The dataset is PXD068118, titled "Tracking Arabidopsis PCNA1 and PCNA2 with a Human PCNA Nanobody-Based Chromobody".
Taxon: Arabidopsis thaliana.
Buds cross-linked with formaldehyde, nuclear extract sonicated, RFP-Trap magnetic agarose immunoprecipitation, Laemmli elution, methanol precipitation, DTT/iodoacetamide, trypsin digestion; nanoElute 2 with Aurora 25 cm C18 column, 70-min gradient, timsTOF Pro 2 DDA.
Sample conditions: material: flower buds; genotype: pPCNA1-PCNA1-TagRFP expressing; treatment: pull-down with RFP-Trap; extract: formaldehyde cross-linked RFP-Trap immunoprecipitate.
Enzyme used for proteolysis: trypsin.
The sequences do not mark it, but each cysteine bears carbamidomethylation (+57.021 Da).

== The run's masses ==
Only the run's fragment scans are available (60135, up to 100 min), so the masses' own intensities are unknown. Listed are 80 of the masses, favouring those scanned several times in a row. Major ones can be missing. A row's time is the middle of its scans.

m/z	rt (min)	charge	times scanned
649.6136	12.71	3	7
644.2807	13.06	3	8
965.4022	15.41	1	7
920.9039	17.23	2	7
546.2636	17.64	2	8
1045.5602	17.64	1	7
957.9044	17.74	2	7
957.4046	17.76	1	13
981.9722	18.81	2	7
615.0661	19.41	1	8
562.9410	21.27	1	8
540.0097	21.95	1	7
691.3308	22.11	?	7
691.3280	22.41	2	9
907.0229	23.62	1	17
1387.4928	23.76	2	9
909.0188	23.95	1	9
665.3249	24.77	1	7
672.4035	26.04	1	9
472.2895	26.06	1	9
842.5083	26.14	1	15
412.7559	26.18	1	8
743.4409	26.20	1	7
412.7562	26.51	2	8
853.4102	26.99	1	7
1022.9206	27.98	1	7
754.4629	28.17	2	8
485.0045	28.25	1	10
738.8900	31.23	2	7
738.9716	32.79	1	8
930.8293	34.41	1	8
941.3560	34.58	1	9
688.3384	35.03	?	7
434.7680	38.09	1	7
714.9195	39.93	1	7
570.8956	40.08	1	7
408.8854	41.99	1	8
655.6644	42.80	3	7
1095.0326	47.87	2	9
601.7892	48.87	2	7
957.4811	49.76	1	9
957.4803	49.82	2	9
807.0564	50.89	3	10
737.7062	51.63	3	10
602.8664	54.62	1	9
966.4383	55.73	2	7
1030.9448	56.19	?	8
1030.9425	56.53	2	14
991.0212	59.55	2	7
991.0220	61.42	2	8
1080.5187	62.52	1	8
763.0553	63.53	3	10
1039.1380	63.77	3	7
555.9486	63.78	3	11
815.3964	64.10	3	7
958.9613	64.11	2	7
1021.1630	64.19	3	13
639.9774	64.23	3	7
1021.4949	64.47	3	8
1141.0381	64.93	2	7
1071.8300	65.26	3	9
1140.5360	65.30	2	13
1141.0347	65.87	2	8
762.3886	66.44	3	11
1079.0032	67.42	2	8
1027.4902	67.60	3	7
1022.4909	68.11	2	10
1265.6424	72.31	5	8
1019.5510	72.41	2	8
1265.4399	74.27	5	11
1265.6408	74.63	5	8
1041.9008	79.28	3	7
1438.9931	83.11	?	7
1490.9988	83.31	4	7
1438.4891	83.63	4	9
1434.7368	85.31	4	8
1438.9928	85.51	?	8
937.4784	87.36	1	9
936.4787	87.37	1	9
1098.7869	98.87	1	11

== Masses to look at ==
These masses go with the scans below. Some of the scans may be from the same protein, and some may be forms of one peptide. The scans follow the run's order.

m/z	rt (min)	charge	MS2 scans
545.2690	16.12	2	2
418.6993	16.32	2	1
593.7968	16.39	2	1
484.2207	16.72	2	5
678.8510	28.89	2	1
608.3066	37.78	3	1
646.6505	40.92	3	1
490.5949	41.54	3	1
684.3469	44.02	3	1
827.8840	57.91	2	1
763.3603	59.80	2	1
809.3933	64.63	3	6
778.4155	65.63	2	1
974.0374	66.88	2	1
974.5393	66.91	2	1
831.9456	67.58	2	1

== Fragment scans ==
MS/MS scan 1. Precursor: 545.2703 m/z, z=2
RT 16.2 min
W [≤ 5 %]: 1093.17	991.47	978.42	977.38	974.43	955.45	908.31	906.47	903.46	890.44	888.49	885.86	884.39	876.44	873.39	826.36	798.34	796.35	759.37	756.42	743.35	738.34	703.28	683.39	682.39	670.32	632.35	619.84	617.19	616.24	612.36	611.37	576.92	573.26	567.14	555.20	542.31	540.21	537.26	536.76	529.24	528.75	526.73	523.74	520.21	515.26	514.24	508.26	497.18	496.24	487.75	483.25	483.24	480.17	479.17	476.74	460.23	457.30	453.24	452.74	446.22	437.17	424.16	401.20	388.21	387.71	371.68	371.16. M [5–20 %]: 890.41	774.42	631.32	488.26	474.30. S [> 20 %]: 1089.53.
Identified fragments:
474.30  y4
774.42  y6
387.71  y6++
903.46  y7
487.75  y8++
479.17  b4
616.24  b5
756.42  y6-H2O
798.34  b7-H2O
Possible peptides:
#1 DAEYHSIVR | 85%
#2 another sequence or form | 15%
Protein: Proliferating cellular nuclear antigen 1 (PCNA, Q9M7Q7) (or a close relative)

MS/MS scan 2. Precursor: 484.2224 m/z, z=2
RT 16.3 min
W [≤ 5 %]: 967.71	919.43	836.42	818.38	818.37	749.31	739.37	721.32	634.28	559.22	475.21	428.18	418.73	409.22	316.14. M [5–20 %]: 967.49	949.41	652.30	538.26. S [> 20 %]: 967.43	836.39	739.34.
Identified fragments:
409.22  y3
538.26  y4
652.30  y5
739.34  y6
836.39  y7
316.14  b3
559.22  b5
721.32  y6-H2O
818.38  y7-H2O
475.21  p-H2O++
967.43  p
428.18  internal PSNE
Possible peptides:
#1 MPSNEFSR | 99%
Protein: Proliferating cellular nuclear antigen 1 (PCNA, Q9M7Q7)

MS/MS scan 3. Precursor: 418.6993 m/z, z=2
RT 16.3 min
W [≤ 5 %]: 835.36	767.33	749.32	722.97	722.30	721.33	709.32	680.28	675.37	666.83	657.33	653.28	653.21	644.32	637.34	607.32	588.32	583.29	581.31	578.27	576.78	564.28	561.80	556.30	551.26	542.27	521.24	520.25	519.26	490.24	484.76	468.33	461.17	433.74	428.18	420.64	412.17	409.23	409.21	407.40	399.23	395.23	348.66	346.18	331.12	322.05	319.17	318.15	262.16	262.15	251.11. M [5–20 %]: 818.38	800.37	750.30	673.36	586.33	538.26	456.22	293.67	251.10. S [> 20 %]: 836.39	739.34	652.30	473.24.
Against scan 2, the neutral mass is about 131.05 Da lighter. The peaks in common include scan 2's y3, y4, y5 and y6. Moved by the same mass: that scan's b5 to 428.18 (b4 here).
Identified fragments:
262.15  y2
409.21  y3
538.26  y4
652.30  y5
739.34  y6
428.18  b4
520.25  y4-H2O
521.24  y4-NH3
721.33  y6-H2O
722.30  y6-NH3
836.39  p
Possible peptides:
#1 PSNEFSR | 99%
Protein: Proliferating cellular nuclear antigen 1 (PCNA, Q9M7Q7)

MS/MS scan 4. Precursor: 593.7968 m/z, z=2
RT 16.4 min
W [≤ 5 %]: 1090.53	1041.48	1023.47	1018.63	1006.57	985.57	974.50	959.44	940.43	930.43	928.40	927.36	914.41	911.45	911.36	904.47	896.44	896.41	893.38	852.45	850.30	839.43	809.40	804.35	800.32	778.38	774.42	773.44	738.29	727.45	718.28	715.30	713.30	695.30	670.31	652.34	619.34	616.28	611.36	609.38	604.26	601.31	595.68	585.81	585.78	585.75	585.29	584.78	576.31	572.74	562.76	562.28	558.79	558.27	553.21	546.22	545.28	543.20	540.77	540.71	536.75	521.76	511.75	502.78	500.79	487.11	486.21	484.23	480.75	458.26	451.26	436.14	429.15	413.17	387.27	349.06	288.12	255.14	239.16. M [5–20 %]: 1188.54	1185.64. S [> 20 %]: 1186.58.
Identified fragments:
387.27  y3
611.36  y5
774.42  y6
974.50  y8
545.28  y9++
413.17  b4
713.30  b6
800.32  b7
536.75  y9-NH3++
584.78  p-H2O++
585.29  p-NH3++
1186.58  p
Possible peptides:
#1 PDAEYHSIVR | 65%
#2 another sequence or form | 35%
Protein: Proliferating cellular nuclear antigen 1 (PCNA, Q9M7Q7) (or a close relative), if the peptide is right

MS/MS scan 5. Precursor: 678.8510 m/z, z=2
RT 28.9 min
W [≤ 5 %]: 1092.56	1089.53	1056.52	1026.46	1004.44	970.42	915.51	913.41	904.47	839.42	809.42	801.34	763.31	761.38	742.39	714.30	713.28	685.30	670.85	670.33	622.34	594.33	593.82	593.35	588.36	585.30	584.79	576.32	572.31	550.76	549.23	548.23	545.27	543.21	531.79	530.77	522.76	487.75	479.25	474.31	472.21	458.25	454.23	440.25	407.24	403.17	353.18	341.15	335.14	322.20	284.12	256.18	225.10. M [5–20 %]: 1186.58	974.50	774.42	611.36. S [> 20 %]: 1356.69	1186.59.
Against scan 1, the neutral mass is about 267.16 Da heavier. The peaks in common include scan 1's y4, y6 and y8++.
Identified fragments:
474.31  y4
611.36  y5
774.42  y6
974.50  y8
487.75  y8++
1089.53  y9
545.27  y9++
1186.59  y10
454.23  b5
970.42  b9
593.35  y5-H2O
594.33  y5-NH3
479.25  y8-NH3++
584.79  y10-H2O++
670.33  p-NH3++
1356.69  p
284.12  internal PDA
585.30  y10-H2O++ 13C
Possible peptides:
#1 GIPDAEYHSIVR | 99%
Protein: Proliferating cellular nuclear antigen 1 (PCNA, Q9M7Q7) (or a close relative)

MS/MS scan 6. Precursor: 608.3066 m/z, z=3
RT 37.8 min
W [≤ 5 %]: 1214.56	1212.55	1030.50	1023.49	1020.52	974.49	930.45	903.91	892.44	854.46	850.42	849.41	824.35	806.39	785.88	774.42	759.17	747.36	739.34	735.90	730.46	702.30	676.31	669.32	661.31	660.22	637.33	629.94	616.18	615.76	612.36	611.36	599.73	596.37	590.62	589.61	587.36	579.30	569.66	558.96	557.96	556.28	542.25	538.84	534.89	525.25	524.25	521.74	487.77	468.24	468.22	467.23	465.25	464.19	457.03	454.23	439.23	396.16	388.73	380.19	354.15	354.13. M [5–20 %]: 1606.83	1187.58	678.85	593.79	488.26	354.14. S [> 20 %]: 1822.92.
Against scan 5, this peptide measures about 466.21 Da heavier. Recurring here: scan 5's y5, y6, y8 and y8++.
Identified fragments:
611.36  y5
774.42  y6
974.49  y8
487.77  y8++
593.79  y10++
678.85  y12++
1606.83  y14
579.30  y15+++
354.14  b3
467.23  b4
524.25  b5
637.33  b6
849.41  b8
525.25  b10++
1212.55  b11
439.23  a4
380.19  internal EHL
Possible peptides:
#1 SEHLGIPDAEYHSIVR | 99%
Protein: Proliferating cellular nuclear antigen 1 (PCNA, Q9M7Q7) (or a close relative)

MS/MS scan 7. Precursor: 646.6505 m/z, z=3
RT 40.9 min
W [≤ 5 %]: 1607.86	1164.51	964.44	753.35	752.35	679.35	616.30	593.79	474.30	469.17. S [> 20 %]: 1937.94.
Compared with scan 6, this peptide measures about 115.03 Da heavier. Recurring here: that scan's y10++. Shifted by that mass: that scan's b3 to 469.17 (b4 here), b6 to 752.35 (b7 here), b8 to 964.44 (b9 here).
Identified fragments:
474.30  y4
593.79  y10++
469.17  b4
752.35  b7
964.44  b9
1164.51  b11
1937.94  p
Possible peptides:
#1 DSEHLGIPDAEYHSIVR | 90%
Protein: Proliferating cellular nuclear antigen 1 (PCNA, Q9M7Q7) (or a close relative)

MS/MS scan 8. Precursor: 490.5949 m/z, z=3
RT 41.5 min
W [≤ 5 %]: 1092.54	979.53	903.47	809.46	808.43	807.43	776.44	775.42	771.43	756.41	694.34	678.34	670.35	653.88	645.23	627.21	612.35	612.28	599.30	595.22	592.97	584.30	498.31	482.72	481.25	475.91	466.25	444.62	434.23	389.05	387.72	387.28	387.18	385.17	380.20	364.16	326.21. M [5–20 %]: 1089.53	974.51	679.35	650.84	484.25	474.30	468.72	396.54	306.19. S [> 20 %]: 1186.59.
Against scan 5, this peptide measures about 113.08 Da heavier. Shared peaks include that scan's y4, y8, y9 and y10.
Identified fragments:
387.28  y3
474.30  y4
306.19  y5++
387.72  y6++
903.47  y7
974.51  y8
1089.53  y9
1186.59  y10
756.41  y6-H2O
670.35  y12-NH3++
678.34  b7-H2O
Possible peptides:
#1 LGIPDAEYHSIVR | 99%
Protein: Proliferating cellular nuclear antigen 1 (PCNA, Q9M7Q7) (or a close relative)

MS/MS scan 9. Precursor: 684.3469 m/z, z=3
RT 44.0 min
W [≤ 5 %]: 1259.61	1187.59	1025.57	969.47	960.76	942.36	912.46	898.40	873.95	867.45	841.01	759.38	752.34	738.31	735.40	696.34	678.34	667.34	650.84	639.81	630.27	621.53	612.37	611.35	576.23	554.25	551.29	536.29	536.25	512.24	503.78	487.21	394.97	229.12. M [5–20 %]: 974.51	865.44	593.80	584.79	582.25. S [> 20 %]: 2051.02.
Relative to scan 7, the neutral mass is about 113.09 Da heavier. Shared peaks include scan 7's y10++. Shifted by that mass: that scan's b4 to 582.25 (b5 here), b7 to 865.44 (b8 here).
Identified fragments:
611.35  y5
974.51  y8
593.80  y10++
735.40  y13++
969.47  y17++
229.12  b2
582.25  b5
752.34  b7
865.44  b8
584.79  y10-H2O++
1259.61  b12-H2O
678.34  p-H2O+++
2051.02  p
576.23  internal PDAEY
Possible peptides:
#1 IDSEHLGIPDAEYHSIVR | 90%
Protein: Proliferating cellular nuclear antigen 1 (PCNA, Q9M7Q7) (or a close relative)

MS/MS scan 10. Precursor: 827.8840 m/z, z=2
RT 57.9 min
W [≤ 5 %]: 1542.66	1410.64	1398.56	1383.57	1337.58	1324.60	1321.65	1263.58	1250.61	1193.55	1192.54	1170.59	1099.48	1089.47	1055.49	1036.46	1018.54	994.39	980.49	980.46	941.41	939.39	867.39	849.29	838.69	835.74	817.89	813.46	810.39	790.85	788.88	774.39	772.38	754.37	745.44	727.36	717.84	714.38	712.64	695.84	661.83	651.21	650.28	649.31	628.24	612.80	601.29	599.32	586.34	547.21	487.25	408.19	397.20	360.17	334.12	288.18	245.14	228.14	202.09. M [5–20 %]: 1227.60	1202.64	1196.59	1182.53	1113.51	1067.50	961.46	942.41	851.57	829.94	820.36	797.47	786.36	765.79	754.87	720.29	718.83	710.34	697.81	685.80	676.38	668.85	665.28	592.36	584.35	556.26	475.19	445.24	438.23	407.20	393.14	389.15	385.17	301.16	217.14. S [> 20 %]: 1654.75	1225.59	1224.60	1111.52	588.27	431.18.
Identified fragments:
334.12  y3
431.18  y4
601.29  y6
714.38  y7
980.46  y9
1067.50  y10
1182.53  y11
1410.64  y13
245.14  b2
588.27  b5
941.41  b8
1111.52  b10
556.26  b10++
1224.60  b11
612.80  b11++
1321.65  b12
718.83  b13++
754.37  b14++
1036.46  b9-H2O
217.14  a2
1196.59  a11
475.19  internal MDID
754.87  b14++ 13C
1225.59  b11 13C
Possible peptides:
#1 LMDIDSEHLGIPDAE | 99%
Protein: Proliferating cellular nuclear antigen 1 (PCNA, Q9M7Q7) (or a close relative)

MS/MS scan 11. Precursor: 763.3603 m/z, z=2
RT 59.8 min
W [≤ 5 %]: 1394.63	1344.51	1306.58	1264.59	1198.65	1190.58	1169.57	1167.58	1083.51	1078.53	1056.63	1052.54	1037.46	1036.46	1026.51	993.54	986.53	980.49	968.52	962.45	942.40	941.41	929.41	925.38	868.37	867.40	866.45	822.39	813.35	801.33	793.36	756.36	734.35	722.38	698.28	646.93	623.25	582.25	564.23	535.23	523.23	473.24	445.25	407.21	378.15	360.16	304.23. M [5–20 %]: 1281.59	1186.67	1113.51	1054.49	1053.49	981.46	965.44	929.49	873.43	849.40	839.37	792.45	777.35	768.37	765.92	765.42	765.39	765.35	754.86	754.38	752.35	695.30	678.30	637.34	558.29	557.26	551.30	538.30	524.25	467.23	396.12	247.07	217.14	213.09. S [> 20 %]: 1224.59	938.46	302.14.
Relative to scan 10, the neutral mass is about 129.05 Da lighter. Recurring here: scan 10's b8 and b11. Shifted by that mass: that scan's y4 to 302.14 (y3 here), y10 to 938.46 (y9 here), y11 to 1053.49 (y10 here), y13 to 1281.59 (y12 here).
Identified fragments:
302.14  y3
722.38  y7
938.46  y9
1053.49  y10
1281.59  y12
360.16  b3
473.24  b4
941.41  b8
1054.49  b9
1224.59  b11
1394.63  y13-H2O
1036.46  b9-H2O
445.25  a4
754.86  p-NH3++
247.07  internal MD
467.23  internal SEHL
Possible peptides:
#1 LMDIDSEHLGIPDA | 99%
Protein: Proliferating cellular nuclear antigen 1 (PCNA, Q9M7Q7) (or a close relative)

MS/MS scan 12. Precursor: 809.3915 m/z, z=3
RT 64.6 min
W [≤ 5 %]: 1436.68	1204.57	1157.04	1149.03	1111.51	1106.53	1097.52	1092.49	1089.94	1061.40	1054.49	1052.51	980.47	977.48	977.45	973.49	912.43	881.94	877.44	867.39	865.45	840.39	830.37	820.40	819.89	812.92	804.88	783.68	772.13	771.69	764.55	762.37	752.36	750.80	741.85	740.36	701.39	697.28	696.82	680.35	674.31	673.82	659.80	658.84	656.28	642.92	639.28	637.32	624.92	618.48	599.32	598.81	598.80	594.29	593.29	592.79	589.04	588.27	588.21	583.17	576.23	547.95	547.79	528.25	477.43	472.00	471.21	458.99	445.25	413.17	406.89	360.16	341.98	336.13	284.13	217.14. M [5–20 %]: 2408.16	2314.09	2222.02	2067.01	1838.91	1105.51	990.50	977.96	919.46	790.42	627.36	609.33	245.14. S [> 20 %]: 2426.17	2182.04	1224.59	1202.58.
Relative to scan 10, the neutral mass is about 771.40 Da heavier. Shared peaks include scan 10's b2, b5, b10 and b11. Moved by the same mass: scan 10's y3 to 1105.51 (y9 here), y4 to 1202.58 (y10 here), y10 to 1838.91 (y16 here), y13 to 2182.04 (y19 here).
Identified fragments:
627.36  y5
790.42  y6
919.46  y7
990.50  y8
1105.51  y9
1202.58  y10
1838.91  y16
977.48  y17++
2067.01  y18
2182.04  y19
1157.04  y20++
245.14  b2
360.16  b3
588.27  b5
471.21  b8++
1054.49  b9
1111.51  b10
1224.59  b11
1436.68  b13
592.79  y10-H2O++
2426.17  p
576.23  internal PDAEY
Possible peptides:
#1 LMDIDSEHLGIPDAEYH[+15.9949]SIVR | 70%
#2 another sequence or form | 30%
Protein: Proliferating cellular nuclear antigen 1 (PCNA, Q9M7Q7) (or a close relative), if the peptide is right

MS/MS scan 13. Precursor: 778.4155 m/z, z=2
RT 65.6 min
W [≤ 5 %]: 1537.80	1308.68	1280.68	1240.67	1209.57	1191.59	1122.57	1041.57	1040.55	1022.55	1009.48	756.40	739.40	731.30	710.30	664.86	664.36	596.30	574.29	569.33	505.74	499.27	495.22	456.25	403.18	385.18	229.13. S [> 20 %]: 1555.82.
Identified fragments:
1040.55  y10
1240.67  y12
664.36  y13++
403.18  b4
710.30  b7
1009.48  b10
1122.57  b11
1308.68  b13
1022.55  y10-H2O
1191.59  b12-H2O
1280.68  a13
1555.82  p
Possible peptides:
#1 DLSSIGDTVVISVTK plus a sodium ion in place of a proton (+21.982 Da), site not determined | 40%
#2 another sequence or form | 60%
Protein: Proliferating cellular nuclear antigen 1 (PCNA, Q9M7Q7) (or a close relative), if the peptide is right

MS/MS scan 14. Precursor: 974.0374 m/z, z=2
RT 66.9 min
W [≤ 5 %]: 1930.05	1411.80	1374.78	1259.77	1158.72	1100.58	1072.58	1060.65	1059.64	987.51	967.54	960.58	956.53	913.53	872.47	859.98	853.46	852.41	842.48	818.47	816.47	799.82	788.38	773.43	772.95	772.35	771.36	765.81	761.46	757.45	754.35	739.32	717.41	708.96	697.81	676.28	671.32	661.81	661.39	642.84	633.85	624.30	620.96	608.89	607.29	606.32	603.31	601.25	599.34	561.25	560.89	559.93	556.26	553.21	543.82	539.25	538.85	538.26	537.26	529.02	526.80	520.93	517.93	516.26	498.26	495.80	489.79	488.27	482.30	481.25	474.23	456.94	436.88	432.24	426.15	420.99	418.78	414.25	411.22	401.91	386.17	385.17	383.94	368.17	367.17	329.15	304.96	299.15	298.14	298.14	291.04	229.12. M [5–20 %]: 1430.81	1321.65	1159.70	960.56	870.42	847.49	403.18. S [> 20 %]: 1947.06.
Identified fragments:
432.24  y4
661.39  y6
847.49  y8
960.56  y9
1059.64  y10
1158.72  y11
1259.77  y12
1374.78  y13
772.95  y15++
816.47  y16++
859.98  y17++
229.12  b2
403.18  b4
516.26  b5
987.51  b10
1100.58  b11
298.14  b3-H2O
385.17  b4-H2O
498.26  b5-H2O
771.36  b8-H2O
870.42  b9-H2O
488.27  a5
1072.58  a11
1947.06  p
Possible peptides:
#1 DLSSIGDTVVISVTKEGVK | 99%
Protein: Proliferating cellular nuclear antigen 1 (PCNA, Q9M7Q7) (or a close relative)

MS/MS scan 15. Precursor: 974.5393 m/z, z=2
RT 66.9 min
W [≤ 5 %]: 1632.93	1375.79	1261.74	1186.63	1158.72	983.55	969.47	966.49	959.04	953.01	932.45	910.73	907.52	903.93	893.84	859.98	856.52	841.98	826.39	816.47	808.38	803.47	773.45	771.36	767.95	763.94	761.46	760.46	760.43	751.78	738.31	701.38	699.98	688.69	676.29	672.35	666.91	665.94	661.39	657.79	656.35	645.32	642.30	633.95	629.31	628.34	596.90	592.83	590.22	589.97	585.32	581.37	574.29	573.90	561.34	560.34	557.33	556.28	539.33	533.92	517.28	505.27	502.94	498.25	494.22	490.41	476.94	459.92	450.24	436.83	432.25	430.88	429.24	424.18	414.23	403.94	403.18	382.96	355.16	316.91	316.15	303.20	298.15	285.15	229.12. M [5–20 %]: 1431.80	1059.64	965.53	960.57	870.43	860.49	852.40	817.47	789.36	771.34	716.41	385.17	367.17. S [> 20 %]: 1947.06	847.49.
Identified fragments:
303.20  y3
432.25  y4
560.34  y5
661.39  y6
760.46  y7
847.49  y8
960.57  y9
1059.64  y10
1158.72  y11
1431.80  y14
716.41  y14++
816.47  y16++
859.98  y17++
316.15  b3
403.18  b4
789.36  b8
414.23  y4-H2O
763.94  y15-H2O++
907.52  y18-H2O++
385.17  b4-H2O
498.25  b5-H2O
771.34  b8-H2O
870.43  b9-H2O
969.47  b10-H2O
965.53  p-NH3++
1947.06  p
761.46  y7 13C
860.49  y17++ 13C
Possible peptides:
#1 DLSSIGDTVVISVTKEGVK selected as M+1 | 99%
Protein: Proliferating cellular nuclear antigen 1 (PCNA, Q9M7Q7) (or a close relative)

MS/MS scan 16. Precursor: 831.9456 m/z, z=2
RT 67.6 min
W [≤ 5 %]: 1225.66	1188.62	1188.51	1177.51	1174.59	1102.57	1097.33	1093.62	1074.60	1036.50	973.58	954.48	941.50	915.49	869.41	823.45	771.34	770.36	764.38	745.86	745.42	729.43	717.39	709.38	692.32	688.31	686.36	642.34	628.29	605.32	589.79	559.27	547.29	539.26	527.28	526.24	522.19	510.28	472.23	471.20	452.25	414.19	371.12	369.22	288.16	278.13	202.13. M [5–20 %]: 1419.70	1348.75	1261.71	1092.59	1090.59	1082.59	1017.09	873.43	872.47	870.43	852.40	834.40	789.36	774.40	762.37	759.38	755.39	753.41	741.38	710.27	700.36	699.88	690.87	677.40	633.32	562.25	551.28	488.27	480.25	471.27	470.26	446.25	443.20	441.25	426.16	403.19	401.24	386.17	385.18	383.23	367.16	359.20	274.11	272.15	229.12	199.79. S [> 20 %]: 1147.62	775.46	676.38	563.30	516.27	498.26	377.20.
Compared with scan 14, this peptide measures about 284.18 Da lighter. Recurring here: scan 14's b2, b4 and b5. Moved by the same mass: that scan's y6 to 377.20 (y3 here), y8 to 563.30 (y5 here), y9 to 676.38 (y6 here), y10 to 775.46 (y7 here), y13 to 1090.59 (y10 here).
Identified fragments:
377.20  y3
563.30  y5
676.38  y6
775.46  y7
1090.59  y10
1147.62  y11
229.12  b2
403.19  b4
516.27  b5
688.31  b7
789.36  b8
359.20  y3-H2O
709.38  y14-NH3++
385.18  b4-H2O
498.26  b5-H2O
771.34  b8-H2O
870.43  b9-H2O
1082.59  b11-H2O
288.16  a3
488.27  a5
Possible peptides:
#1 DLSSIGDTVVISVTKE | 99%
Protein: Proliferating cellular nuclear antigen 1 (PCNA, Q9M7Q7) (or a close relative)

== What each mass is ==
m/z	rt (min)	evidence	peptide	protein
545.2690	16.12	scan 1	DAEYHSIVR	PCNA (or a close relative)
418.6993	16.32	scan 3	PSNEFSR	PCNA
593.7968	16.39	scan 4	PDAEYHSIVR (uncertain)	PCNA (or a close relative), if the peptide is right
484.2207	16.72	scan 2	MPSNEFSR	PCNA
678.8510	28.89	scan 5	GIPDAEYHSIVR	PCNA (or a close relative)
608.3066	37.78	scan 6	SEHLGIPDAEYHSIVR	PCNA (or a close relative)
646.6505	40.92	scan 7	DSEHLGIPDAEYHSIVR	PCNA (or a close relative)
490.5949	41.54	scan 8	LGIPDAEYHSIVR	PCNA (or a close relative)
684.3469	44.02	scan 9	IDSEHLGIPDAEYHSIVR	PCNA (or a close relative)
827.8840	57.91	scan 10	LMDIDSEHLGIPDAE	PCNA (or a close relative)
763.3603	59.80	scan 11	LMDIDSEHLGIPDA	PCNA (or a close relative)
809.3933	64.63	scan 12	LMDIDSEHLGIPDAEYH[+15.9949]SIVR (uncertain)	PCNA (or a close relative), if the peptide is right
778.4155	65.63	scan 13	DLSSIGDTVVISVTK + a sodium ion in place of a proton (+21.982 Da) (site open) (only a guess)	PCNA (or a close relative), if the peptide is right
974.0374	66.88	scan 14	DLSSIGDTVVISVTKEGVK	PCNA (or a close relative)
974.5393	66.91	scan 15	DLSSIGDTVVISVTKEGVK selected as M+1	PCNA (or a close relative)
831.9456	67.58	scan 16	DLSSIGDTVVISVTKE	PCNA (or a close relative)

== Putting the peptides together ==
- Scans 1, 2, 3, 5, 6, 7, 8, 9, 10, 11, 14, 15 and 16: 12 peptides of Proliferating cellular nuclear antigen 1 (PCNA, Q9M7Q7). These scans cover residues 118-146 and 150-168 of its 263 residues. 10 of the peptides could also come from a close relative. Scans 4, 12 and 13 may belong here too.